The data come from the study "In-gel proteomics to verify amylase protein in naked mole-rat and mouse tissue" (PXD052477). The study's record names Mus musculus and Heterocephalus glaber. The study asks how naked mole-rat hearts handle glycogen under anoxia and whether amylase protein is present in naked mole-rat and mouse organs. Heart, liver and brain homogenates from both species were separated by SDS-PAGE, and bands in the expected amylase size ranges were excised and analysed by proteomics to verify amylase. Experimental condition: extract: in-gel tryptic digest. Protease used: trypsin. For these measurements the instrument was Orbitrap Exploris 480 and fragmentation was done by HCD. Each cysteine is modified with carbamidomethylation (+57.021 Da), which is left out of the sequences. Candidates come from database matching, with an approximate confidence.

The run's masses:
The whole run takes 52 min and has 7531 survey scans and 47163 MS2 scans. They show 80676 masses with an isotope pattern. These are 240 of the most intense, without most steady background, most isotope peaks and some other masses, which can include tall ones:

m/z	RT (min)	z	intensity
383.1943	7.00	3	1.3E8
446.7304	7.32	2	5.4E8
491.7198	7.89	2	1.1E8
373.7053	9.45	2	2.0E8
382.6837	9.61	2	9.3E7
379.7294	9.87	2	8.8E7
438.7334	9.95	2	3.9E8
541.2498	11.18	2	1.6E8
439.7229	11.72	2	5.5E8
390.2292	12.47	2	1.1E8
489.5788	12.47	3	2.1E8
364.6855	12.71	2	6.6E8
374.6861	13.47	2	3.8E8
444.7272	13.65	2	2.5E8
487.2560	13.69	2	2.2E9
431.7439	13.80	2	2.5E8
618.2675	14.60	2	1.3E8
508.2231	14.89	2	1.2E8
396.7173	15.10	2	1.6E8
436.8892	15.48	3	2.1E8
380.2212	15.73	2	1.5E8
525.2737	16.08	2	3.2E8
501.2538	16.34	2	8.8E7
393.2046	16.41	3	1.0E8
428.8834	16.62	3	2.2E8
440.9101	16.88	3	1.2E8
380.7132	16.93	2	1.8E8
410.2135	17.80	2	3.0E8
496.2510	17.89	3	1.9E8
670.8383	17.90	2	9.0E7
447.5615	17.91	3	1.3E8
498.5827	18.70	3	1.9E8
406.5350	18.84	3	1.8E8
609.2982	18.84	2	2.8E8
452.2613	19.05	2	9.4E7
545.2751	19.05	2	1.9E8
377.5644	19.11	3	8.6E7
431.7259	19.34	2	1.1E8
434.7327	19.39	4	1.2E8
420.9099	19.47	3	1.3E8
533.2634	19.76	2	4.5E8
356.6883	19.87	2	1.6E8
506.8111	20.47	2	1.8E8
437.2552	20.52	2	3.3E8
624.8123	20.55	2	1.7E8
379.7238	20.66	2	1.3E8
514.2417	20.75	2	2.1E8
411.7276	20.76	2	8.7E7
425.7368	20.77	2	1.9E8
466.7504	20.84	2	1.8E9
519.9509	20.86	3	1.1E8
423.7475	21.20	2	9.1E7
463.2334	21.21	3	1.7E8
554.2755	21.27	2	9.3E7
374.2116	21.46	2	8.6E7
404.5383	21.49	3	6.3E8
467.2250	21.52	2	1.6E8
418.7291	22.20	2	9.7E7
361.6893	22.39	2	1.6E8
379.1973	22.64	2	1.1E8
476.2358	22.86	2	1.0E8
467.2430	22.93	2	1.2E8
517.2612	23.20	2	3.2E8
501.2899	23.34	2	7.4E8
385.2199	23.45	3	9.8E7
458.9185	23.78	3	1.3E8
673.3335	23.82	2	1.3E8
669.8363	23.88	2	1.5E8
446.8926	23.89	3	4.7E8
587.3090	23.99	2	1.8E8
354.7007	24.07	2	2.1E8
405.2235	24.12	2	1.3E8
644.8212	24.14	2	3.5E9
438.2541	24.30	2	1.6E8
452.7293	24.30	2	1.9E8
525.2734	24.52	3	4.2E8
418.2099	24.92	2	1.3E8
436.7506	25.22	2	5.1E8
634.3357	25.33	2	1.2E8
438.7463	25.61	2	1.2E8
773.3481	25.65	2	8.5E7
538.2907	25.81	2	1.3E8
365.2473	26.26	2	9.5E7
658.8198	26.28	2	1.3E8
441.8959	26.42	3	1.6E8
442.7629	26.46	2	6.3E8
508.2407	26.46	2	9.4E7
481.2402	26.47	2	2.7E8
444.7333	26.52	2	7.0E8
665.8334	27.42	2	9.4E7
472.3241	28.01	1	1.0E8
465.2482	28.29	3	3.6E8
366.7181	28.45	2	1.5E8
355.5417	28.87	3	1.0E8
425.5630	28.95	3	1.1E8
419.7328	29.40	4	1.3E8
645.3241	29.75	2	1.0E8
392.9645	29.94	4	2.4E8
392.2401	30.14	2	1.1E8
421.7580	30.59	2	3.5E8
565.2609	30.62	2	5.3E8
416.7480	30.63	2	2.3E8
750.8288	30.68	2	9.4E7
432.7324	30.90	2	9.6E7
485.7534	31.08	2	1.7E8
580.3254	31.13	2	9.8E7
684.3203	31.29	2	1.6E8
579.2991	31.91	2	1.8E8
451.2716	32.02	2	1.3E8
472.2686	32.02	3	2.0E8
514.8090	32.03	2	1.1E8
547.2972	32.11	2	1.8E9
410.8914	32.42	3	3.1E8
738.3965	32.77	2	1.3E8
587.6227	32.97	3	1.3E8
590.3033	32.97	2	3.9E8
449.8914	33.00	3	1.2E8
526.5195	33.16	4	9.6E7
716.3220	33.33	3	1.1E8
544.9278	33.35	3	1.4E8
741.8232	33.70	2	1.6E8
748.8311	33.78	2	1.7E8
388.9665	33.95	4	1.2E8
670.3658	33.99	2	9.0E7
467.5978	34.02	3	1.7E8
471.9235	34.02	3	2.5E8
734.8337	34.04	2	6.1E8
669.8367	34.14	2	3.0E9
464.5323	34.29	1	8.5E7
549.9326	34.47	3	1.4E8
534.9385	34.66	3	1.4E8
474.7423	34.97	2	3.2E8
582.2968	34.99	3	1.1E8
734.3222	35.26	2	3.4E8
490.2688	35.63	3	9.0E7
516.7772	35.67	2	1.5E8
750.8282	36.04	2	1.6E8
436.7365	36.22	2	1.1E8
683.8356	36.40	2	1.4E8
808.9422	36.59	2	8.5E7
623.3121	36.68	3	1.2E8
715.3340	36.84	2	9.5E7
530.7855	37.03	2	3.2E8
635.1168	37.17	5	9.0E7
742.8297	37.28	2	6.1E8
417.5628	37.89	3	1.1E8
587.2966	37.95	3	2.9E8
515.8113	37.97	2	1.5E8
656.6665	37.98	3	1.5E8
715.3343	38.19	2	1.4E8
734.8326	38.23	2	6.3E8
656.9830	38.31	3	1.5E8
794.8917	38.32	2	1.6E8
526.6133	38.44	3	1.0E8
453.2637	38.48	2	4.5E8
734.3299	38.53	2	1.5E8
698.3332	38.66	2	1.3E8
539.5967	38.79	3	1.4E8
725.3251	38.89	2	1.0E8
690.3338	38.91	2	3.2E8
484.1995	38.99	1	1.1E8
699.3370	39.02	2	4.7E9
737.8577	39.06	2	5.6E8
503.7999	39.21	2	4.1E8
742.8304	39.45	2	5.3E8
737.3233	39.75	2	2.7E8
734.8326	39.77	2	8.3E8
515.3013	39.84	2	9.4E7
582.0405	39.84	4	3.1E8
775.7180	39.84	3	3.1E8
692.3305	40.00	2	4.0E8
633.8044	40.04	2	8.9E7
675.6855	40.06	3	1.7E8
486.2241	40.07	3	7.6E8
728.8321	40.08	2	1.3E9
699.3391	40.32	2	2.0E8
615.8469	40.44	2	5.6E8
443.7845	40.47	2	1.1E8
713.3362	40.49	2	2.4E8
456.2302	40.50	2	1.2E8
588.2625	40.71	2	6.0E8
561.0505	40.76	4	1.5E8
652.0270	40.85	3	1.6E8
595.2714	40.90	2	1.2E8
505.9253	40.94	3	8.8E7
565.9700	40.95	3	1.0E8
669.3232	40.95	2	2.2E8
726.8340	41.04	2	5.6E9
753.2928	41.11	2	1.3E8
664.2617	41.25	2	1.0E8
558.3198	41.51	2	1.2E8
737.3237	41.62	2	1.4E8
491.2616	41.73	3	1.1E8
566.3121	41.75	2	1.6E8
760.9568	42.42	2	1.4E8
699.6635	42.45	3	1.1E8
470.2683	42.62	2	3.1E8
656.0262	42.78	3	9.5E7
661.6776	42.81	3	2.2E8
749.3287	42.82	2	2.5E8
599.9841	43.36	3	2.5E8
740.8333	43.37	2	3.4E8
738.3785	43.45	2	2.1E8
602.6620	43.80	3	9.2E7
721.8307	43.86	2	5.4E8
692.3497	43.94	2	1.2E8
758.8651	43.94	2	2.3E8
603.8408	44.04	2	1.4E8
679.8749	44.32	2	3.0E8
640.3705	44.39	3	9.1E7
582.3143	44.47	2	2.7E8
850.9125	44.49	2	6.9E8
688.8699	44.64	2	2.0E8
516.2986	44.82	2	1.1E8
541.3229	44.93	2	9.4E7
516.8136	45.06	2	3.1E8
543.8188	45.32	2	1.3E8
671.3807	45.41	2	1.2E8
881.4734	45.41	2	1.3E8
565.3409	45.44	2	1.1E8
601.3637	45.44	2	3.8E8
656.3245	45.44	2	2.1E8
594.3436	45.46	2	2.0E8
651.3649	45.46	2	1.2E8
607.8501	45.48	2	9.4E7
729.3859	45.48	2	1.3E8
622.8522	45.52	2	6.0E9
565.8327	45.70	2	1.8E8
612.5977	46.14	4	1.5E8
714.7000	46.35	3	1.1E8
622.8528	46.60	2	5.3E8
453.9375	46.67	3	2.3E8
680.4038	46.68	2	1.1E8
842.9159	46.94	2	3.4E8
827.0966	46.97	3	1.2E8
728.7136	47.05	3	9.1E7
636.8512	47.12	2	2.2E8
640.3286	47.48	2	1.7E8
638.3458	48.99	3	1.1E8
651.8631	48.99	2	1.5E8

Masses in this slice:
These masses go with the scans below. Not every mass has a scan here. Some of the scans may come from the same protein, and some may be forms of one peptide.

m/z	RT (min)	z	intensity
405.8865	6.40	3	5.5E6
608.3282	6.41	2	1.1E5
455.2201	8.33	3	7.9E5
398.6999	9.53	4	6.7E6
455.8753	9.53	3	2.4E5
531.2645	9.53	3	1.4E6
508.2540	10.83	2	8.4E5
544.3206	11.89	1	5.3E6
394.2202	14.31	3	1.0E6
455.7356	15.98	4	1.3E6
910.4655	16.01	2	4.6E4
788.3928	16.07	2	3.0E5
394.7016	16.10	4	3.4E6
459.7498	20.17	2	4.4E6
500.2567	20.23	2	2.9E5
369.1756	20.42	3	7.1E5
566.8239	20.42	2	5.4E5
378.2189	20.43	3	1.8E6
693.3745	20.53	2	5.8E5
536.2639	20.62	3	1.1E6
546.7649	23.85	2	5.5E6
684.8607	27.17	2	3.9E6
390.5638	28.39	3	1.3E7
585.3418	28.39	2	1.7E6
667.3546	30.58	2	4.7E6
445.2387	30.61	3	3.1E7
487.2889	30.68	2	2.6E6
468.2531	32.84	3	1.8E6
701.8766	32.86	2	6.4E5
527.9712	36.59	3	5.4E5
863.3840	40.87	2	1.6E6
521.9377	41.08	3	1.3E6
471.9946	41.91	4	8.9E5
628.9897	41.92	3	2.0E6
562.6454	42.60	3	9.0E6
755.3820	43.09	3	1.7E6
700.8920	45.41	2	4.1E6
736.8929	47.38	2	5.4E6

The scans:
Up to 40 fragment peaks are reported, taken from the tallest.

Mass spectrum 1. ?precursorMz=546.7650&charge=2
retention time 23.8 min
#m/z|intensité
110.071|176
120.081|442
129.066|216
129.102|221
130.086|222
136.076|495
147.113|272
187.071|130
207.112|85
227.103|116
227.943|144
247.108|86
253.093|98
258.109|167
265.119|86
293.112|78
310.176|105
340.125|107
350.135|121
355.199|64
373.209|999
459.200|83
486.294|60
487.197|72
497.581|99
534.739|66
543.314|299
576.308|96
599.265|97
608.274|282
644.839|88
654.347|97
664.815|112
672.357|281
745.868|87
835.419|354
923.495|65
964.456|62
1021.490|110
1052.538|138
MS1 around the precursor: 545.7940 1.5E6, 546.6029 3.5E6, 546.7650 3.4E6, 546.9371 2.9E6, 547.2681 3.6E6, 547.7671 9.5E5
Best hit: AGEYEGLPEK
P(correct): 0.99
Close rivals: n/a
Protein: Formimidoyltransferase-cyclodeaminase (Ftcd, A0AAX6QSK1, Heterocephalus glaber)
Labelled peaks: 129.066 is b2, 129.102 is y1-H2O, 130.086 is y1-NH3, 136.076 is imm. Y, 147.113 is y1, 187.071 is int(GE), 227.103 is int(PE), 258.109 is b3, 265.119 is int(EY-CO), 293.112 is int(EY), 355.199 is y3-H2O, 373.209 is y3, 486.294 is y4, 543.314 is y5, 654.347 is y6-H2O, 672.357 is y6, 835.419 is y7, 964.456 is y8, 1021.490 is y9
Probably mixed in: FSDHVEEGRASIYK [z=3] - 310.176 is y2, 350.135 is b3, 487.197 is b4, 923.495 is y8, 1052.538 is y9

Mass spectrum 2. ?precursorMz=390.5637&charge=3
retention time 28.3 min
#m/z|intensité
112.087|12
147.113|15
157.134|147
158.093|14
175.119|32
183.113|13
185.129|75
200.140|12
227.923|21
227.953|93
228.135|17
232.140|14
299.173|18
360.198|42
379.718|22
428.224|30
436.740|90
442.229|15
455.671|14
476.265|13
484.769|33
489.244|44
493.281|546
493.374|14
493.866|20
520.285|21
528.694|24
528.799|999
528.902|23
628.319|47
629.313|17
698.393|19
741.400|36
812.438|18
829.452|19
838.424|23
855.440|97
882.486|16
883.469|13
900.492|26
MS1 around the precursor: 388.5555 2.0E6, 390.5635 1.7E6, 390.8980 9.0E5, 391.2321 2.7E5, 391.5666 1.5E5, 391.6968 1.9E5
Best hit: IALNLREQGR
P(correct): 0.99
Close rivals: n/a
Protein: Formimidoyltransferase-cyclodeaminase (Ftcd, A0AAX6QSK1, Heterocephalus glaber)
Labelled peaks: 112.087 is imm. R-NH3, 157.134 is a2, 158.093 is y1-NH3, 175.119 is y1, 185.129 is b2, 200.140 is int(LN-CO), 228.135 is int(LN), 232.140 is y2, 299.173 is int(ALN), 360.198 is y3, 379.718 is y6(2+), 428.224 is y7-NH3(2+), 436.740 is y7(2+), 484.769 is y8-NH3(2+), 489.244 is y4, 493.281 is y8(2+), 520.285 is y9-NH3(2+), 528.799 is y9(2+), 628.319 is y5-NH3, 741.400 is y6-NH3, 855.440 is y7-NH3

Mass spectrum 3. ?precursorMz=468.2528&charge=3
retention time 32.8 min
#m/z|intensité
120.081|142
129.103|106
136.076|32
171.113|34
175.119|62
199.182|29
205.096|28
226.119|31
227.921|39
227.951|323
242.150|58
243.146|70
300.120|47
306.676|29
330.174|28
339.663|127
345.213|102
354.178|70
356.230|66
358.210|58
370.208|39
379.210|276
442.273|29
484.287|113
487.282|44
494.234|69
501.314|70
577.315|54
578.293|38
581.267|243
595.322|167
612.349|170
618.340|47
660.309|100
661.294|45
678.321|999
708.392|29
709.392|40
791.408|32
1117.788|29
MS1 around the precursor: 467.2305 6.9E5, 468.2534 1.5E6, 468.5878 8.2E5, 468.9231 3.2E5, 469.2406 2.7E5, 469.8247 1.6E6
Best hit: NKLQQLPSDFGR
P(correct): 0.99
Close rivals: n/a
Protein: Leucine-rich repeat-containing protein 59 (Lrrc59, A0AAX6REF9, Heterocephalus glaber)
Labelled peaks: 120.081 is imm. F, 175.119 is y1, 205.096 is int(FG), 226.119 is b2-NH3, 242.150 is int(LQ), 243.146 is b2, 300.120 is int(PSD), 306.676 is b5(2+), 339.663 is y6(2+), 356.230 is b3, 370.208 is int(LQQ), 379.210 is y3, 484.287 is b4, 494.234 is y4, 581.267 is y5, 595.322 is b5-NH3, 612.349 is b5, 660.309 is y6-H2O, 661.294 is y6-NH3, 678.321 is y6, 791.408 is y7

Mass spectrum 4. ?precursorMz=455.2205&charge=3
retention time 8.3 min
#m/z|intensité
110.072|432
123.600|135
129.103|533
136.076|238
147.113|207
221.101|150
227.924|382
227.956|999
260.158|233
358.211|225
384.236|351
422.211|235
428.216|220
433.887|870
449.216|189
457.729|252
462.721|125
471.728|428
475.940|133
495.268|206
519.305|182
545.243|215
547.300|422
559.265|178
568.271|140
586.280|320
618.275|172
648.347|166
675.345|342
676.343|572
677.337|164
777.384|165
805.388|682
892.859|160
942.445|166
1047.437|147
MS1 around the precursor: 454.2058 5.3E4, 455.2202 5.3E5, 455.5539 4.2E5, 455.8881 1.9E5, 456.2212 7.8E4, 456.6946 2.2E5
Best hit: IRNYEEHM[+15.9949]QK
P(correct): 0.99
Close rivals: n/a
Protein: Small ribosomal subunit protein uS15m (Mrps15, A0AAX6PGD0, Heterocephalus glaber)
Labelled peaks: 110.072 is imm. H, 129.103 is y1-H2O, 136.076 is imm. Y, 147.113 is y1, 358.211 is y3-CH4SO, 384.236 is b3, 422.211 is y3, 433.887 is prec-CH4SO(3+), 449.216 is prec-H2O(3+), 462.721 is b7-H2O(2+), 471.728 is b7(2+), 495.268 is y4-CH4SO, 519.305 is a4, 545.243 is b8(2+), 547.300 is b4, 559.265 is y4, 648.347 is a5, 676.343 is b5, 805.388 is b6, 942.445 is b7

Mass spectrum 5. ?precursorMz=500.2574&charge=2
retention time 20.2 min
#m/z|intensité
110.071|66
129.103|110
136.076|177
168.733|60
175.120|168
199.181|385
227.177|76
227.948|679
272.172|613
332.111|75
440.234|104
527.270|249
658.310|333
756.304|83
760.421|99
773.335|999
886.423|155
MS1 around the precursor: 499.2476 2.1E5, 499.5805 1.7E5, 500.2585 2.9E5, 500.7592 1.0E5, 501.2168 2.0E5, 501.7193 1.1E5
Best hit: LIDMSQHR
P(correct): 0.99
Close rivals: n/a
Protein: Formimidoyltransferase-cyclodeaminase (Ftcd, A0AAX6QSK1, Heterocephalus glaber)
Labelled peaks: 110.071 is imm. H, 175.120 is y1, 199.181 is a2, 227.177 is b2, 440.234 is y3, 527.270 is y4, 658.310 is y5, 756.304 is y6-NH3, 773.335 is y6, 886.423 is y7

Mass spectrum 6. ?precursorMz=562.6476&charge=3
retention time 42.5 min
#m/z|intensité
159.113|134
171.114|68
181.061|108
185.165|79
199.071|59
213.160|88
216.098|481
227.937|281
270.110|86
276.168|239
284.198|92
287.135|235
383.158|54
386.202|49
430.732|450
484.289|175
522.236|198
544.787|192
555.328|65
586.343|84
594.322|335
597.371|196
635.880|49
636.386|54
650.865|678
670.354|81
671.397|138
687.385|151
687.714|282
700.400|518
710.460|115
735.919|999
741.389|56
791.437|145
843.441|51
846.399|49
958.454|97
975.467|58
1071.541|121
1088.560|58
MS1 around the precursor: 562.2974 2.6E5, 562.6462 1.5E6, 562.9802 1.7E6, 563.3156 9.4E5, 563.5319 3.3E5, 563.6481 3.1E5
Best hit: SQAVLVLDSLEARRE
P(correct): 0.99
Close rivals: n/a
Protein: Formimidoyltransferase-cyclodeaminase (Ftcd, A0AAX6QSK1, Heterocephalus glaber)
Labelled peaks: 171.114 is int(AV), 185.165 is int(VL-CO), 199.071 is b2-NH3, 213.160 is int(VL), 216.098 is b2, 270.110 is b3-NH3, 284.198 is int(AVL), 287.135 is b3, 386.202 is b4, 430.732 is y7(2+), 544.787 is y9(2+), 594.322 is y10(2+), 650.865 is y11(2+), 700.400 is y12(2+), 735.919 is y13(2+), 791.437 is y14-NH3(2+), 843.441 is y7-NH3, 958.454 is y8-NH3, 1071.541 is y9-NH3, 1088.560 is y9

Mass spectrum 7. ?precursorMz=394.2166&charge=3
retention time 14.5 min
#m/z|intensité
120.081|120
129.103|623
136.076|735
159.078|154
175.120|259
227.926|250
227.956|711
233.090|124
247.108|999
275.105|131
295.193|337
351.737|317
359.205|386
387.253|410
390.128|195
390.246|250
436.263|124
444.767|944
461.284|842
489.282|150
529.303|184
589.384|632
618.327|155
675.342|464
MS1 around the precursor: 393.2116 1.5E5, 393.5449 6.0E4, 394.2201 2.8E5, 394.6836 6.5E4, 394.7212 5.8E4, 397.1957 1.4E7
Best hit: EYDALKASKR
P(correct): 0.99
Close rivals: n/a
Protein: Leucine-rich repeat-containing protein 59 (Lrrc59, A0AAX6REF9, Heterocephalus glaber)
Labelled peaks: 136.076 is imm. Y, 159.078 is int(AS), 175.120 is y1, 275.105 is b2-H2O, 295.193 is y5(2+), 351.737 is y6(2+), 387.253 is y7(2+), 390.128 is b3-H2O, 390.246 is y3, 444.767 is y8(2+), 461.284 is y4, 589.384 is y5

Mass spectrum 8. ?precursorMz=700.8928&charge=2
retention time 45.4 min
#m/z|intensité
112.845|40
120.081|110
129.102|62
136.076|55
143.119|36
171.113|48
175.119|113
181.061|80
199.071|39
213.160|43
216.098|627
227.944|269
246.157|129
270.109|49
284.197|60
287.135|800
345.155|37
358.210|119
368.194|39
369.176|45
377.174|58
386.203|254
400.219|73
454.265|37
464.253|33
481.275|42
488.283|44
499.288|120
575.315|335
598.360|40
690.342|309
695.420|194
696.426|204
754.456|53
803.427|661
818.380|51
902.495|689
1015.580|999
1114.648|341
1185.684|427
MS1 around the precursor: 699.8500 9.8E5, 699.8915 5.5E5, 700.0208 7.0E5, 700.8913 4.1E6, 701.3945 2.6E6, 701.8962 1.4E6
Relative to scan 6, this peptide measures about 285.15 Da lighter. Shared peaks include scan 6's b2, b3 and b4. Moved by the same mass: that scan's y9 to 803.427 (y7 here).
Best hit: SQAVLVLDSLEAR
P(correct): 0.99
Close rivals: n/a
Protein: Formimidoyltransferase-cyclodeaminase (Ftcd, A0AAX6QSK1, Heterocephalus glaber)
Labelled peaks: 143.119 is int(AV-CO), 171.113 is int(AV), 175.119 is y1, 199.071 is b2-NH3, 213.160 is int(VL), 216.098 is b2, 246.157 is y2, 270.109 is b3-NH3, 284.197 is int(AVL), 287.135 is b3, 358.210 is a4, 368.194 is b4-H2O, 369.176 is b4-NH3, 386.203 is b4, 481.275 is b5-H2O, 488.283 is y4, 499.288 is b5, 575.315 is y5, 598.360 is b6, 690.342 is y6, 803.427 is y7, 902.495 is y8, 1015.580 is y9, 1114.648 is y10, 1185.684 is y11

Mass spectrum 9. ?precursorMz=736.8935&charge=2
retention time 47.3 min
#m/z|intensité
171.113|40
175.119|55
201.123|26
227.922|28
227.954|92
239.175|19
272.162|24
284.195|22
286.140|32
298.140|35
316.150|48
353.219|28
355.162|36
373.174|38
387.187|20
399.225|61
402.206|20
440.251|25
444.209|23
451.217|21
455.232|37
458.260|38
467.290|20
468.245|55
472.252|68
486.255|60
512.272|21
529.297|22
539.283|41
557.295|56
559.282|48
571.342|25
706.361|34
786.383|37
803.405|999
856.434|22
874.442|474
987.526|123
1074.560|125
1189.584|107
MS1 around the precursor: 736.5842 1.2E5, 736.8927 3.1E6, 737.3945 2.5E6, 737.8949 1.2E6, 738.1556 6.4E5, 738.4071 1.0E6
Best hit: LGLDSLAPFSPAER
P(correct): 0.99
Close rivals: n/a
Protein: Formimidoyltransferase-cyclodeaminase (Ftcd, A0AAX6QSK1, Heterocephalus glaber)
Labelled peaks: 171.113 is b2, 175.119 is y1, 201.123 is int(SL), 272.162 is int(SLA), 284.195 is b3, 286.140 is int(GLD), 298.140 is int(PAE), 316.150 is int(LDS), 373.174 is int(GLDS), 387.187 is int(DSLA), 399.225 is b4, 402.206 is y7(2+), 458.260 is a5, 468.245 is b5-H2O, 472.252 is y4, 486.255 is b5, 559.282 is y5, 786.383 is y7-NH3, 803.405 is y7, 856.434 is y8-H2O, 874.442 is y8, 987.526 is y9, 1074.560 is y10, 1189.584 is y11

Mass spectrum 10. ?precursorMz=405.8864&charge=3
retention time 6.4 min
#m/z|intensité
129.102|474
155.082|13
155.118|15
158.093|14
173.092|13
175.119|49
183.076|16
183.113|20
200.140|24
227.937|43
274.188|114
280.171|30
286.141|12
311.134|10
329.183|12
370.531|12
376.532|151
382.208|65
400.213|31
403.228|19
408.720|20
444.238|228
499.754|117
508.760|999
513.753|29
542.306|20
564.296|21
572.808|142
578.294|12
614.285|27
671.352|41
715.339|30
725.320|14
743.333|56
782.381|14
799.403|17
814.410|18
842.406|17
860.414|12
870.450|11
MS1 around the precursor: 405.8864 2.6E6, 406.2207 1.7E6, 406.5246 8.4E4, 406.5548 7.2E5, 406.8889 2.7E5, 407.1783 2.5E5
Best hit: AKEAQEREVR
P(correct): 0.99
Close rivals: n/a
Protein: Leucine-rich repeat-containing protein 59 (Lrrc59, A0AAX6REF9, Heterocephalus glaber)
Labelled peaks: 158.093 is y1-NH3, 175.119 is y1, 183.113 is b2-NH3, 200.140 is b2, 274.188 is y2, 280.171 is y4(2+), 329.183 is b3, 382.208 is b4-H2O, 403.228 is y3, 408.720 is y6(2+), 444.238 is y7(2+), 499.754 is y8-H2O(2+), 508.760 is y8(2+), 542.306 is y4-NH3, 564.296 is y9-NH3(2+), 572.808 is y9(2+), 671.352 is y5-NH3, 799.403 is y6-NH3, 870.450 is y7-NH3

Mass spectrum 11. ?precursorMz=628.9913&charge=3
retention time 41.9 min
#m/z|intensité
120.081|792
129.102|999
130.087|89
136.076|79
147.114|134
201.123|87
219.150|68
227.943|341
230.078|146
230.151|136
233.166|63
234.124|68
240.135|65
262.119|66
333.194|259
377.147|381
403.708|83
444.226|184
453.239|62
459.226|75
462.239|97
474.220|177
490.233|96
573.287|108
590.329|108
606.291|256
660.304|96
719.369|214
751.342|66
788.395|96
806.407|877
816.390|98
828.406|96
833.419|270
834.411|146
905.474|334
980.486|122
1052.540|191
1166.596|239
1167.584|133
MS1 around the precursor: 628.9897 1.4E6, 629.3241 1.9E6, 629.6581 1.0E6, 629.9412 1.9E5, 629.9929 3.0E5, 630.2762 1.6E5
Best hit: TKNDFINFVSEKEWK
P(correct): 0.99
Close rivals: n/a
Protein: Thioredoxin-related transmembrane protein 1 (Tmx1, G5BLN6, Heterocephalus glaber)
Labelled peaks: 120.081 is imm. F, 129.102 is y1-H2O, 130.087 is y1-NH3, 147.114 is y1, 230.078 is int(ND), 230.151 is b2, 234.124 is int(NF-CO), 262.119 is int(NF), 333.194 is y2, 377.147 is int(NDF), 403.708 is y6(2+), 444.226 is y3-H2O, 453.239 is y7(2+), 459.226 is b4, 462.239 is y3, 474.220 is int(SEKE), 490.233 is int(NDFI), 590.329 is y4, 606.291 is b5, 719.369 is b6, 788.395 is y6-H2O, 806.407 is y6, 816.390 is b7-NH3, 828.406 is y13(2+), 833.419 is b7, 905.474 is y7, 980.486 is b8, 1052.540 is y8, 1166.596 is b10

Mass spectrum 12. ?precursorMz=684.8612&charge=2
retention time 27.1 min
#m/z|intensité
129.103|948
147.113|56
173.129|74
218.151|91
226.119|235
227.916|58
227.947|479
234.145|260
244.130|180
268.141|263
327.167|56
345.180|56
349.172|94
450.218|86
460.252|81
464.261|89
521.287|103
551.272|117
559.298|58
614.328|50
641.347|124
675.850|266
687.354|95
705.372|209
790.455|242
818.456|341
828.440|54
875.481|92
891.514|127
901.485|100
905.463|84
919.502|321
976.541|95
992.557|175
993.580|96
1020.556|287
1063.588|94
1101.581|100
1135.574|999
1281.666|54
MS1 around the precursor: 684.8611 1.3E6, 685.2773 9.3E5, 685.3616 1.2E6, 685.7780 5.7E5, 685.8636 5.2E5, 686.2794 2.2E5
Best hit: [-17.0265]-QRPVGPSLTTDKS
P(correct): 0.99
Close rivals: n/a
Protein: Thioredoxin-related transmembrane protein 1 (Tmx1, G5BLN6, Heterocephalus glaber)
Labelled peaks: 234.145 is y2, 244.130 is int(DK), 268.141 is b2, 327.167 is int(TDK-H2O), 345.180 is int(TDK), 349.172 is y3, 450.218 is y4, 460.252 is b9(2+), 464.261 is b4, 521.287 is b5, 551.272 is y5, 675.850 is prec-H2O(2+), 687.354 is b7-H2O, 705.372 is b7, 790.455 is a8, 818.456 is b8, 891.514 is a9, 901.485 is b9-H2O, 905.463 is y9, 919.502 is b9, 992.557 is a10, 1020.556 is b10, 1101.581 is y11, 1135.574 is b11

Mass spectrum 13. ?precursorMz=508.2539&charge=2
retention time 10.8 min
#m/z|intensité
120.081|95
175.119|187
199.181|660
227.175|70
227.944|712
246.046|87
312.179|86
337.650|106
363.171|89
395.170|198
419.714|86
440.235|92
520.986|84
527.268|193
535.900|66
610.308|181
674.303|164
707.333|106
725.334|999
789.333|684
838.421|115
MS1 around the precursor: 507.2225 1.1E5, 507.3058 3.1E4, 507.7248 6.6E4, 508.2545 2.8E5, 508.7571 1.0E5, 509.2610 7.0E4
Compared with scan 5, the neutral mass is about 15.99 Da heavier. Shared peaks include that scan's b2, y1, y3 and y4. Shifted by that mass: scan 5's y5 to 674.303, y6 to 789.333.
Best hit: LIDM[+15.9949]SQHR
P(correct): 0.99
Close rivals: n/a
Protein: Formimidoyltransferase-cyclodeaminase (Ftcd, A0AAX6QSK1, Heterocephalus glaber)
Labelled peaks: 175.119 is y1, 199.181 is a2, 227.175 is b2, 312.179 is y2, 337.650 is y5(2+), 363.171 is y6-CH4SO(2+), 395.170 is y6(2+), 440.235 is y3, 527.268 is y4, 610.308 is y5-CH4SO, 674.303 is y5, 725.334 is y6-CH4SO, 789.333 is y6, 838.421 is y7-CH4SO

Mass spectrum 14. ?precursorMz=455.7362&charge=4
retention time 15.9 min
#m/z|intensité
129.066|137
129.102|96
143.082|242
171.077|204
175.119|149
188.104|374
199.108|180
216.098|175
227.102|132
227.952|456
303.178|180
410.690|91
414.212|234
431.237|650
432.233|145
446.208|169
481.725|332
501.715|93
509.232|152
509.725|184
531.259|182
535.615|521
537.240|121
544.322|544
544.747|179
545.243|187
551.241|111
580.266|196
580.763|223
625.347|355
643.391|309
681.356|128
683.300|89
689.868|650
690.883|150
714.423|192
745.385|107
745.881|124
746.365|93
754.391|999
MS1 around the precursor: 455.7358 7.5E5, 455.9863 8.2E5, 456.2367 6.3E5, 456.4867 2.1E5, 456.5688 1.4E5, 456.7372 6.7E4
Best hit: NTPEEGNRHAAVLQQR
P(correct): 0.99
Close rivals: n/a
Protein: Formimidoyltransferase-cyclodeaminase (Ftcd, A0AAX6QSK1, Heterocephalus glaber)
Labelled peaks: 143.082 is int(AA), 175.119 is y1, 188.104 is a2, 199.108 is int(TP), 216.098 is b2, 227.102 is int(PE), 303.178 is y2, 414.212 is y3-NH3, 431.237 is y3, 509.232 is b9-H2O(2+), 509.725 is b9-NH3(2+), 535.615 is y14(3+), 544.322 is y4, 544.747 is b10-H2O(2+), 545.243 is b10-NH3(2+), 580.266 is b11-H2O(2+), 580.763 is b11-NH3(2+), 625.347 is y11(2+), 643.391 is y5, 681.356 is y12-NH3(2+), 689.868 is y12(2+), 714.423 is y6, 745.385 is y13-H2O(2+), 745.881 is y13-NH3(2+), 754.391 is y13(2+)

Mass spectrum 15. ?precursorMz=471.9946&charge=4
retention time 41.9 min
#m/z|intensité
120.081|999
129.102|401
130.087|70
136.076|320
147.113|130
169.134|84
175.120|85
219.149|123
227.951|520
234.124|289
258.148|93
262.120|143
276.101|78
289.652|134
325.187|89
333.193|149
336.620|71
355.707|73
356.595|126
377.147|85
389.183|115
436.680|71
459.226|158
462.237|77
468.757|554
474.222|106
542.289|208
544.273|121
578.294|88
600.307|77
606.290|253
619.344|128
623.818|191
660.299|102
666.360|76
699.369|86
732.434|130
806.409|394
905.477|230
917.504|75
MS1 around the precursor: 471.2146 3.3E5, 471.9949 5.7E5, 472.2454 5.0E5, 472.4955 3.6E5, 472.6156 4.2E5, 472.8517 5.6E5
The same neutral mass as scan 11, at another charge and at about the same time. Shared peaks include scan 11's b4, b5, y1, y2, y3, y6 and y7.
Best hit: TKNDFINFVSEKEWK
P(correct): 0.99
Close rivals: n/a
Protein: Thioredoxin-related transmembrane protein 1 (Tmx1, G5BLN6, Heterocephalus glaber)
Labelled peaks: 120.081 is imm. F, 129.102 is y1-H2O, 130.087 is y1-NH3, 147.113 is y1, 333.193 is y2, 377.147 is int(NDF), 459.226 is b4, 462.237 is y3, 474.222 is int(SEKE), 578.294 is a5, 606.290 is b5, 806.409 is y6, 905.477 is y7

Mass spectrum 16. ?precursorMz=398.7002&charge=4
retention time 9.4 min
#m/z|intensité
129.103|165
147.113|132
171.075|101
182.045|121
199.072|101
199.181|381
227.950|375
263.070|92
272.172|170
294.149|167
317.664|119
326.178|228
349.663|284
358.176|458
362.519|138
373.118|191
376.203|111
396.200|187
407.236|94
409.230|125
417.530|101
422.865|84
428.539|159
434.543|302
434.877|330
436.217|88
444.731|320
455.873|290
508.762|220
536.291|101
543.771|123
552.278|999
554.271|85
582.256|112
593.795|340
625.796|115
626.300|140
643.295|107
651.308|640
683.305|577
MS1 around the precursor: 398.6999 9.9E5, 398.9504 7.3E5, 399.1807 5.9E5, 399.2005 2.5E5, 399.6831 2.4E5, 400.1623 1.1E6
Best hit: LIDM[+15.9949]SQHRGEHPR
P(correct): 0.99
Close rivals: n/a
Protein: Formimidoyltransferase-cyclodeaminase (Ftcd, A0AAX6QSK1, Heterocephalus glaber)
Labelled peaks: 199.181 is a2, 263.070 is int(DM[+15.9949]), 272.172 is y2, 376.203 is y6(2+), 409.230 is y3, 417.530 is y10(3+), 436.217 is y7-NH3(2+), 444.731 is y7(2+), 455.873 is y11(3+), 508.762 is y8(2+), 543.771 is y9-NH3(2+), 552.278 is y9(2+), 593.795 is y10-CH4SO(2+), 625.796 is y10(2+), 626.300 is y10(2+)+i, 651.308 is y11-CH4SO(2+), 683.305 is y11(2+)

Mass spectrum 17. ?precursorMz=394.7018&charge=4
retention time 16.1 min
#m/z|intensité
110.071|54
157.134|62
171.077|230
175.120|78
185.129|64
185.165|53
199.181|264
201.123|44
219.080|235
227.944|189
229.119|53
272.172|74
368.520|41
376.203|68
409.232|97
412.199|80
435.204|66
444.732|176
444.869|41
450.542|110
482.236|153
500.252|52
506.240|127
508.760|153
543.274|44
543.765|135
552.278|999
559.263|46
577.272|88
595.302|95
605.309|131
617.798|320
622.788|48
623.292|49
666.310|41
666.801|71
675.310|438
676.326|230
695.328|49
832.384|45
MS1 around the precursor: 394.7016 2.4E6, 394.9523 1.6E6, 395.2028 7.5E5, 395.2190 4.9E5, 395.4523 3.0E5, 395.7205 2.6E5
Against scan 16, this peptide measures about 15.99 Da lighter. The peaks in common include scan 16's y2, y3, y6(2+), y7(2+), y8(2+) and y9(2+). Shifted by that mass, divided by the ion's charge: that scan's y10(2+) to 617.798, y10(3+) to 412.199, y11(2+) to 675.310, y11(3+) to 450.542.
Best hit: LIDMSQHRGEHPR
P(correct): 0.99
Close rivals: n/a
Protein: Formimidoyltransferase-cyclodeaminase (Ftcd, A0AAX6QSK1, Heterocephalus glaber)
Labelled peaks: 110.071 is imm. H, 175.120 is y1, 199.181 is a2, 201.123 is int(ID-CO), 219.080 is int(MS), 229.119 is int(ID), 272.172 is y2, 368.520 is y9(3+), 376.203 is y6(2+), 409.232 is y3, 412.199 is y10(3+), 444.732 is y7(2+), 450.542 is y11(3+), 500.252 is y8-NH3(2+), 508.760 is y8(2+), 543.274 is y9-H2O(2+), 543.765 is y9-NH3(2+), 552.278 is y9(2+), 595.302 is y5, 617.798 is y10(2+), 666.310 is y11-H2O(2+), 666.801 is y11-NH3(2+), 675.310 is y11(2+)

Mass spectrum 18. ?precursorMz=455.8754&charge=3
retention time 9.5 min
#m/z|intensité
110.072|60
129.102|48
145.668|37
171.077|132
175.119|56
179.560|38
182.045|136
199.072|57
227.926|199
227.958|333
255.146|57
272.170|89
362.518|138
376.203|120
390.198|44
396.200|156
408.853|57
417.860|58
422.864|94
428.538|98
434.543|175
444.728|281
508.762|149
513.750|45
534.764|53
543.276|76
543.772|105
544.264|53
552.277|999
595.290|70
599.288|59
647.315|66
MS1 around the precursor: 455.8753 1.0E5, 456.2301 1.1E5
Compared with scan 16, this peptide measures about 226.17 Da lighter. The two peak together, so the shorter may have broken off the longer in the ion source. Shared peaks include scan 16's y2, y6(2+), y7(2+), y8(2+) and y9(2+).
Best hit: DM[+15.9949]SQHRGEHPR
P(correct): 0.99
Close rivals: n/a
Protein: Formimidoyltransferase-cyclodeaminase (Ftcd, A0AAX6QSK1, Heterocephalus glaber)
Labelled peaks: 110.072 is imm. H, 175.119 is y1, 199.072 is b2-CH4SO, 255.146 is y2-NH3, 272.170 is y2, 376.203 is y6(2+), 434.543 is prec-CH4SO(3+), 444.728 is y7(2+), 508.762 is y8(2+), 543.276 is y9-H2O(2+), 543.772 is y9-NH3(2+), 552.277 is y9(2+), 595.290 is y5

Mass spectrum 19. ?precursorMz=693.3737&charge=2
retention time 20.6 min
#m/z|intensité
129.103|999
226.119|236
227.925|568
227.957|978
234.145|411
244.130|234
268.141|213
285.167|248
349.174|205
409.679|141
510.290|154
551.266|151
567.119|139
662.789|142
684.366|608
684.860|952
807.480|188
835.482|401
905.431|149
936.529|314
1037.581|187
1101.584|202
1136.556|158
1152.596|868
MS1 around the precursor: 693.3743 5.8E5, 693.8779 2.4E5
Relative to scan 12, this peptide measures about 17.02 Da heavier. Shared peaks include scan 12's y2, y3, y5 and y11. Shifted by that mass: that scan's b2 to 285.167, b8 to 835.482, b9 to 936.529, b10 to 1037.581, b11 to 1152.596.
Best hit: QRPVGPSLTTDKS
P(correct): 0.90
Close rivals: n/a
Protein: Thioredoxin-related transmembrane protein 1 (Tmx1, G5BLN6, Heterocephalus glaber)
Labelled peaks: 234.145 is y2, 244.130 is int(DK), 268.141 is b2-NH3, 285.167 is b2, 349.174 is y3, 510.290 is b10-H2O(2+), 551.266 is y5, 684.366 is prec-H2O(2+), 684.860 is prec-NH3(2+), 835.482 is b8, 936.529 is b9, 1037.581 is b10, 1101.584 is y11, 1152.596 is b11

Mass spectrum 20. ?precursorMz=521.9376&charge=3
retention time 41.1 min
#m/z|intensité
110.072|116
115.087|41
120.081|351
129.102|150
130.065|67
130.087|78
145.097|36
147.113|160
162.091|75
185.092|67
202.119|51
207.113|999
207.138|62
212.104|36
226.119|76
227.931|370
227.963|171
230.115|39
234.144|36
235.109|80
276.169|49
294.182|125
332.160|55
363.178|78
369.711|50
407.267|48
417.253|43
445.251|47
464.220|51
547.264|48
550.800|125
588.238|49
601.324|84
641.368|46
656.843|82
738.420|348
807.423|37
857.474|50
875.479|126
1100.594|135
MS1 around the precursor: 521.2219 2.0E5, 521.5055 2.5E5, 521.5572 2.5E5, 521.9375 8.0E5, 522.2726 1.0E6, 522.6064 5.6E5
Best hit: SFQTPQHPSFLFK
P(correct): 0.99
Close rivals: n/a
Protein: Galectin-3-binding protein (GW7_10920, G5AVF6, Heterocephalus glaber)
Labelled peaks: 110.072 is imm. H, 120.081 is imm. F, 129.102 is y1-H2O, 130.087 is y1-NH3, 147.113 is y1, 185.092 is int(PS), 202.119 is int(QT-CO), 207.113 is a2, 212.104 is int(QT-H2O), 226.119 is int(PQ), 230.115 is int(QT), 235.109 is b2, 294.182 is y2, 332.160 is int(PSF), 363.178 is int(PQH), 369.711 is y6(2+), 407.267 is y3, 464.220 is b4, 547.264 is int(PQHPS), 550.800 is y9(2+), 601.324 is y10(2+), 641.368 is y5, 656.843 is y11-NH3(2+), 738.420 is y6, 857.474 is y7-H2O, 875.479 is y7, 1100.594 is y9

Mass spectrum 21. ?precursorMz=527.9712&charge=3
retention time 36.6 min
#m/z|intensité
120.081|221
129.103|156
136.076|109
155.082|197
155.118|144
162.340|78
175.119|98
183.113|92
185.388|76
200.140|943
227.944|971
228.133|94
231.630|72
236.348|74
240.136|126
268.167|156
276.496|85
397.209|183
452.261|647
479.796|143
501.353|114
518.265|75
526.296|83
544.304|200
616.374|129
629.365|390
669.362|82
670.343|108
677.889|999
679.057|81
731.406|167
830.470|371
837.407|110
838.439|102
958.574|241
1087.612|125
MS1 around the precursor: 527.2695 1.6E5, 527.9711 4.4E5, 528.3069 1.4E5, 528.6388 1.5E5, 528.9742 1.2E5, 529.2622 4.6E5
Best hit: NIPGIEKVDDVVKR
P(correct): 0.99
Close rivals: n/a
Protein: Small ribosomal subunit protein uS15m (Mrps15, A0AAX6PGD0, Heterocephalus glaber)
Labelled peaks: 155.082 is int(PG), 175.119 is y1, 200.140 is a2, 228.133 is b2, 268.167 is int(IPG), 397.209 is int(PGIE), 452.261 is y12(3+), 479.796 is y8(2+), 501.353 is y4, 544.304 is y9(2+), 616.374 is y5, 629.365 is y11(2+), 669.362 is y12-NH3(2+), 677.889 is y12(2+), 731.406 is y6, 830.470 is y7, 958.574 is y8, 1087.612 is y9

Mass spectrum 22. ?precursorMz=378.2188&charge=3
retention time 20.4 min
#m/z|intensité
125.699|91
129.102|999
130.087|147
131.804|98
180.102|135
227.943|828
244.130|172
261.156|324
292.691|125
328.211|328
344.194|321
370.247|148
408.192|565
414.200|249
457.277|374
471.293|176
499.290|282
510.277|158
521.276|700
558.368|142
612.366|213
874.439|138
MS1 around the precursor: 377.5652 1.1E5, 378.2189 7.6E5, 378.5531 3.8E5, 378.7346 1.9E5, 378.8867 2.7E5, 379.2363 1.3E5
Best hit: IKQELLM[+15.9949]NK
P(correct): 0.98
Close rivals: n/a
Protein: Small ribosomal subunit protein uS15m (Mrps15, A0AAX6PGD0, Heterocephalus glaber)
Labelled peaks: 129.102 is y1-H2O, 130.087 is y1-NH3, 244.130 is y2-NH3, 261.156 is y2, 344.194 is y3-CH4SO, 370.247 is b3, 408.192 is y3, 457.277 is y4-CH4SO, 471.293 is a4, 499.290 is b4, 510.277 is y8(2+), 521.276 is y4, 612.366 is b5, 874.439 is y7-NH3

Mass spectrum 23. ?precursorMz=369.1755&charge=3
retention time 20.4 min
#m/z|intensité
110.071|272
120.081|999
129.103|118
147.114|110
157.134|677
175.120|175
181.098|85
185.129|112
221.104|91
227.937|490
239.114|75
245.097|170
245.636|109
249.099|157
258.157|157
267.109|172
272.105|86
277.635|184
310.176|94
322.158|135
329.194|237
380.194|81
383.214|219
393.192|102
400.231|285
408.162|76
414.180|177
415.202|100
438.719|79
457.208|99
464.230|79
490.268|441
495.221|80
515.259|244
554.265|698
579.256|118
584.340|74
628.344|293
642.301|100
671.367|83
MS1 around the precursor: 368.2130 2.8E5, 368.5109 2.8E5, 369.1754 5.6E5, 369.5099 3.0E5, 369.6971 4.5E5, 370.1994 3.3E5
Best hit: FEHLDAAM[+15.9949]R
P(correct): 0.99
Close rivals: n/a
Protein: Formimidoyltransferase-cyclodeaminase (Ftcd, A0AAX6QSK1, Heterocephalus glaber)
Labelled peaks: 110.071 is imm. H, 120.081 is imm. F, 175.120 is y1, 258.157 is y2-CH4SO, 322.158 is y2, 329.194 is y3-CH4SO, 380.194 is int(EHL), 393.192 is y3, 400.231 is y4-CH4SO, 414.180 is b3, 415.202 is y7(2+), 464.230 is y4, 495.221 is int(EHLD), 515.259 is y5-CH4SO, 579.256 is y5, 628.344 is y6-CH4SO

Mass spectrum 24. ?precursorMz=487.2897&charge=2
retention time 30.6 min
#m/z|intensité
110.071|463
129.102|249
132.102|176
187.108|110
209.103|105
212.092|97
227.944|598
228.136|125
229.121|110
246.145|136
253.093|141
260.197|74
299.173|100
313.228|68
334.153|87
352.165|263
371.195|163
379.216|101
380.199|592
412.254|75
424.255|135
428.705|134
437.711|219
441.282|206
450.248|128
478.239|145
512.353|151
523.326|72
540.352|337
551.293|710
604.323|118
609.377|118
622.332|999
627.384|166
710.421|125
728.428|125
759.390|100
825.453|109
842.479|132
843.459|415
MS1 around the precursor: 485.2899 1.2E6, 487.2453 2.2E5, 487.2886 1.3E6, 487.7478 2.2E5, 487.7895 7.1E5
Best hit: KLAQVSTNL
P(correct): 0.99
Close rivals: n/a
Protein: Formimidoyltransferase-cyclodeaminase (Ftcd, A0AAX6QSK1, Heterocephalus glaber)
Labelled peaks: 132.102 is y1, 228.136 is y2-H2O, 229.121 is y2-NH3, 246.145 is y2, 299.173 is int(AQV), 313.228 is b3, 412.254 is int(LAQV), 424.255 is b4-NH3, 441.282 is b4, 512.353 is a5, 523.326 is b5-NH3, 540.352 is b5, 609.377 is b6-H2O, 627.384 is b6, 710.421 is b7-H2O, 728.428 is b7, 825.453 is b8-NH3, 842.479 is b8

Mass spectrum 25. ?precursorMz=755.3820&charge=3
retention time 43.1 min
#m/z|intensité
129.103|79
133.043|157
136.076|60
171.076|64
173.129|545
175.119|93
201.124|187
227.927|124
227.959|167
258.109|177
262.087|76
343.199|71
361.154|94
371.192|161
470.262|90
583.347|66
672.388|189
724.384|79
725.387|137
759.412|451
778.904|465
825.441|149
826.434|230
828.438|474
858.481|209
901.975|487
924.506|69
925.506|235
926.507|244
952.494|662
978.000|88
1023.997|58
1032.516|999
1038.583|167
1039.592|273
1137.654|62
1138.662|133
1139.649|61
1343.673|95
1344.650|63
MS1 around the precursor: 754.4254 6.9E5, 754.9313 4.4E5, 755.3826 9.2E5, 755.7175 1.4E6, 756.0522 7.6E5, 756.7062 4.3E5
Best hit: TVCTFVGRPECVVSGALNAAR
P(correct): 0.99
Close rivals: n/a
Protein: Formimidoyltransferase-cyclodeaminase (Ftcd, A0AAX6QSK1, Heterocephalus glaber)
Labelled peaks: 133.043 is imm. C(cam), 173.129 is a2, 175.119 is y1, 201.124 is b2, 262.087 is int(CT), 343.199 is int(VVSG), 361.154 is b3, 672.388 is y7, 759.412 is y8, 778.904 is y15(2+), 828.438 is y16(2+), 858.481 is y9, 901.975 is y17(2+), 952.494 is y18(2+), 1023.997 is y19-NH3(2+), 1032.516 is y19(2+), 1343.673 is y13

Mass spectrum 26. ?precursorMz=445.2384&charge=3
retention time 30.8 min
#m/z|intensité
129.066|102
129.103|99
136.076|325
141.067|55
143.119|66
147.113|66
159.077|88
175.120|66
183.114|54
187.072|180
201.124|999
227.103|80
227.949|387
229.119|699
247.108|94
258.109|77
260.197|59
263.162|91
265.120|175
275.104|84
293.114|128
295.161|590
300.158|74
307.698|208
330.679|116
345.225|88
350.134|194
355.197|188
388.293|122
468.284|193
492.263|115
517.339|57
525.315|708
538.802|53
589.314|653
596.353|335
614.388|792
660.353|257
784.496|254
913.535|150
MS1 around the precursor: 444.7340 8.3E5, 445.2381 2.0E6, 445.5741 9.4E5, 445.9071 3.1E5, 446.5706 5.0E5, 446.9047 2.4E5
Against scan 1, this peptide measures about 241.18 Da heavier. Shared peaks include scan 1's b2, b3 and y1. Shifted by that mass: that scan's y3 to 614.388 (y5 here), y5 to 784.496 (y7 here), y6 to 913.535 (y8 here).
Best hit: AGEYEGLPEKLK
P(correct): 0.99
Close rivals: n/a
Protein: Formimidoyltransferase-cyclodeaminase (Ftcd, A0AAX6QSK1, Heterocephalus glaber)
Labelled peaks: 129.066 is b2, 129.103 is y1-H2O, 136.076 is imm. Y, 147.113 is y1, 258.109 is b3, 260.197 is y2, 300.158 is int(EGL), 307.698 is y5(2+), 350.134 is int(GEY), 355.197 is int(PEK), 388.293 is y3, 468.284 is int(LPEK), 517.339 is y4, 538.802 is y9(2+), 614.388 is y5, 784.496 is y7, 913.535 is y8

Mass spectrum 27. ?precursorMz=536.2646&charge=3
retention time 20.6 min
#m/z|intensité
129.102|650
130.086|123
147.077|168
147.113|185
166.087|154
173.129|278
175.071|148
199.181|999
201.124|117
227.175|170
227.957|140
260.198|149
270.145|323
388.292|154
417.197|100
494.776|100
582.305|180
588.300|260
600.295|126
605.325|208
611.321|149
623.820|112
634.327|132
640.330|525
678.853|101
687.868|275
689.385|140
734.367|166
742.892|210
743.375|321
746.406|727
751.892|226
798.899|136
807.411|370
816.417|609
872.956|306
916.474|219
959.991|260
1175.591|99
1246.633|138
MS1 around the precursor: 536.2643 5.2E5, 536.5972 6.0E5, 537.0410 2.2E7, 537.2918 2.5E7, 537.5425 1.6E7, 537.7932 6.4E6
Best hit: VM[+15.9949]ANPEDTKSLETR
P(correct): 0.45
Close rivals: other (prob. 0.55)
Protein: Small ribosomal subunit protein uS15m (Mrps15, A0AAX6PGD0, Heterocephalus glaber), if the peptide is right
Labelled peaks: 588.300 is y10(2+), 605.325 is y5, 1175.591 is y10

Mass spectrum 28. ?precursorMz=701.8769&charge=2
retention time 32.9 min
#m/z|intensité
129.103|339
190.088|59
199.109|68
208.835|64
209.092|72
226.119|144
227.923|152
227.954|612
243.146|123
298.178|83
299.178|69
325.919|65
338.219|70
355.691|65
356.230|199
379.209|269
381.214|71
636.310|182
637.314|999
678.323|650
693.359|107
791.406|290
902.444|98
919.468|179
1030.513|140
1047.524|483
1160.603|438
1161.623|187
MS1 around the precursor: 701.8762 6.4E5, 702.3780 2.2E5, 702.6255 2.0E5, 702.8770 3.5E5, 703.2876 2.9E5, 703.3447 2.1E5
Same neutral mass as scan 3, at another charge and at about the same time. Recurring here: scan 3's b2, b3, y3, y6 and y7.
Best hit: NKLQQLPSDFGR
P(correct): 0.99
Close rivals: n/a
Protein: Leucine-rich repeat-containing protein 59 (Lrrc59, A0AAX6REF9, Heterocephalus glaber)
Labelled peaks: 226.119 is b2-NH3, 243.146 is b2, 298.178 is int(LPS), 338.219 is b3-H2O, 356.230 is b3, 379.209 is y3, 678.323 is y6, 693.359 is prec-NH3(2+), 791.406 is y7, 902.444 is y8-NH3, 919.468 is y8, 1047.524 is y9, 1160.603 is y10

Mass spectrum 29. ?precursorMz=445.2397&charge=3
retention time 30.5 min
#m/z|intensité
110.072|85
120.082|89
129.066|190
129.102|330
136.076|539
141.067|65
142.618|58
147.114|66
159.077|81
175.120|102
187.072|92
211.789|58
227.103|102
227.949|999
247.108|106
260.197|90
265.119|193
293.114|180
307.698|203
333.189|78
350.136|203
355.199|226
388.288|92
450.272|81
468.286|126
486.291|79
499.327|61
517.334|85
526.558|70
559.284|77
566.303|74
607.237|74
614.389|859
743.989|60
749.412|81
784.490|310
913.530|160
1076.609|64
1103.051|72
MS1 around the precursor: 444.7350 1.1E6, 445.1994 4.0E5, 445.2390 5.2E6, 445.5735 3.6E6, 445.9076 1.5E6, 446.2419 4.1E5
Same precursor as scan 26 and at about the same time. The peaks in common include scan 26's y1, y2, y3, y4, y5, y5(2+), y7 and y8.
Best hit: AGEYEGLPEKLK
P(correct): 0.99
Close rivals: n/a
Protein: Formimidoyltransferase-cyclodeaminase (Ftcd, A0AAX6QSK1, Heterocephalus glaber)
Labelled peaks: 129.066 is b2, 129.102 is y1-H2O, 136.076 is imm. Y, 147.114 is y1, 159.077 is int(GE-CO), 187.072 is int(GE), 227.103 is int(PE), 260.197 is y2, 265.119 is int(EY-CO), 293.114 is int(EY), 307.698 is y5(2+), 350.136 is int(GEY), 355.199 is int(PEK), 388.288 is y3, 468.286 is int(LPEK), 499.327 is y4-H2O, 517.334 is y4, 607.237 is b6, 614.389 is y5, 784.490 is y7, 913.530 is y8, 1076.609 is y9

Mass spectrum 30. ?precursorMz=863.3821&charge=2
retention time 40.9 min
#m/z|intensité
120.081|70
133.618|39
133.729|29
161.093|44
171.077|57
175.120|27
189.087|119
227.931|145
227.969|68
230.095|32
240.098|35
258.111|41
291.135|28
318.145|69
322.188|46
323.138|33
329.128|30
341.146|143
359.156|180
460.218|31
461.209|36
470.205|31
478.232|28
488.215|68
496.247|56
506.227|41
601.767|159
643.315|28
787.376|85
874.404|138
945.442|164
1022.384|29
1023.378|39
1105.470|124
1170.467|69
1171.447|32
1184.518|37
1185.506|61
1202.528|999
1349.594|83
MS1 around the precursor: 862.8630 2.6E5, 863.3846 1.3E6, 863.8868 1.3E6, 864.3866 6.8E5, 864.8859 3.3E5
Best hit: STSTFPCASGSFSSFR
P(correct): 0.99
Close rivals: n/a
Protein: Galectin-3-binding protein (GW7_10920, G5AVF6, Heterocephalus glaber)
Labelled peaks: 120.081 is imm. F, 161.093 is a2, 171.077 is b2-H2O, 175.120 is y1, 189.087 is b2, 258.111 is b3-H2O, 322.188 is y2, 329.128 is int(PCA), 359.156 is b4-H2O, 496.247 is y4, 506.227 is b5-H2O, 601.767 is y11(2+), 643.315 is y5, 787.376 is y7, 874.404 is y8, 945.442 is y9, 1105.470 is y10, 1184.518 is y11-H2O, 1185.506 is y11-NH3, 1202.528 is y11, 1349.594 is y12

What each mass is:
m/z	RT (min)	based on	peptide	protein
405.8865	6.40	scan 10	AKEAQEREVR	Lrrc59
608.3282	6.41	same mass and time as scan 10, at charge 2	AKEAQEREVR	Lrrc59
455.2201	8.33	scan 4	IRNYEEHM[+15.9949]QK	Mrps15
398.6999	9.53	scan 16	LIDM[+15.9949]SQHRGEHPR	Ftcd
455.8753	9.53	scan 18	DM[+15.9949]SQHRGEHPR	Ftcd
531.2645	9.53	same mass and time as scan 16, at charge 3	LIDM[+15.9949]SQHRGEHPR	Ftcd
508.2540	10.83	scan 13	LIDM[+15.9949]SQHR	Ftcd
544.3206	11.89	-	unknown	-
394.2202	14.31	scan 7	EYDALKASKR	Lrrc59
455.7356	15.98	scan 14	NTPEEGNRHAAVLQQR	Ftcd
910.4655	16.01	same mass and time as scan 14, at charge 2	NTPEEGNRHAAVLQQR	Ftcd
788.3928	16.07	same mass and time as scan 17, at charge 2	LIDMSQHRGEHPR	Ftcd
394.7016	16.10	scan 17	LIDMSQHRGEHPR	Ftcd
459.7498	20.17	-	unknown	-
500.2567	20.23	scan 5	LIDMSQHR	Ftcd
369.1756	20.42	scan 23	FEHLDAAM[+15.9949]R	Ftcd
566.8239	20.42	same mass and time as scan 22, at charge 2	IKQELLM[+15.9949]NK	Mrps15
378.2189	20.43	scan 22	IKQELLM[+15.9949]NK	Mrps15
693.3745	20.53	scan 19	QRPVGPSLTTDKS	Tmx1
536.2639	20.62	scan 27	VM[+15.9949]ANPEDTKSLETR (only a guess)	Mrps15, if the peptide is right
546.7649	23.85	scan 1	AGEYEGLPEK	Ftcd
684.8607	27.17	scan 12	[-17.0265]-QRPVGPSLTTDKS	Tmx1
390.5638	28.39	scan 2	IALNLREQGR	Ftcd
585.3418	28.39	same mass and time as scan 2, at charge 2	IALNLREQGR	Ftcd
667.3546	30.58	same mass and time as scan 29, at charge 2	AGEYEGLPEKLK	Ftcd
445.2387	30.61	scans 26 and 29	AGEYEGLPEKLK	Ftcd
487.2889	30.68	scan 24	KLAQVSTNL	Ftcd
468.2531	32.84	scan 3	NKLQQLPSDFGR	Lrrc59
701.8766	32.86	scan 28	NKLQQLPSDFGR	Lrrc59
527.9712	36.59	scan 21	NIPGIEKVDDVVKR	Mrps15
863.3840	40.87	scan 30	STSTFPCASGSFSSFR	Galectin-3-binding protein (G5AVF6)
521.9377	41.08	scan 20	SFQTPQHPSFLFK	Galectin-3-binding protein (G5AVF6)
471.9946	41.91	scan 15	TKNDFINFVSEKEWK	Tmx1
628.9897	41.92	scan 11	TKNDFINFVSEKEWK	Tmx1
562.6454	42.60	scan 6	SQAVLVLDSLEARRE	Ftcd
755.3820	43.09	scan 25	TVCTFVGRPECVVSGALNAAR	Ftcd
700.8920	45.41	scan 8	SQAVLVLDSLEAR	Ftcd
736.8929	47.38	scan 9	LGLDSLAPFSPAER	Ftcd

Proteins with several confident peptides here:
- Scans 1, 2, 5, 6, 8, 9, 13, 14, 16, 17, 18, 23, 24, 25, 26 and 29: 13 peptides of Formimidoyltransferase-cyclodeaminase (Ftcd, A0AAX6QSK1, Heterocephalus glaber). These scans cover residues 47-67, 72-84, 143-154, 199-208, 230-238, 357-370, 444-452, 488-503 and 587-601 of its 601 residues.
- Scans 3, 7, 10 and 28: 3 peptides of Leucine-rich repeat-containing protein 59 (Lrrc59, A0AAX6REF9, Heterocephalus glaber). These scans cover residues 72-83, 179-188 and 202-211 of its 344 residues.
- Scans 4, 21 and 22: 3 peptides of Small ribosomal subunit protein uS15m (Mrps15, A0AAX6PGD0, Heterocephalus glaber). These scans cover residues 120-133, 148-156 and 178-187 of its 298 residues. Scan 27 may belong here too.
- Scans 11, 12, 15 and 19: 2 peptides of Thioredoxin-related transmembrane protein 1 (Tmx1, G5BLN6, Heterocephalus glaber). These scans cover residues 119-133 and 265-277 of its 277 residues.
- Scans 20 and 30: 2 peptides of Galectin-3-binding protein (GW7_10920, G5AVF6, Heterocephalus glaber). These scans cover residues 603-615 and 698-713 of its 728 residues.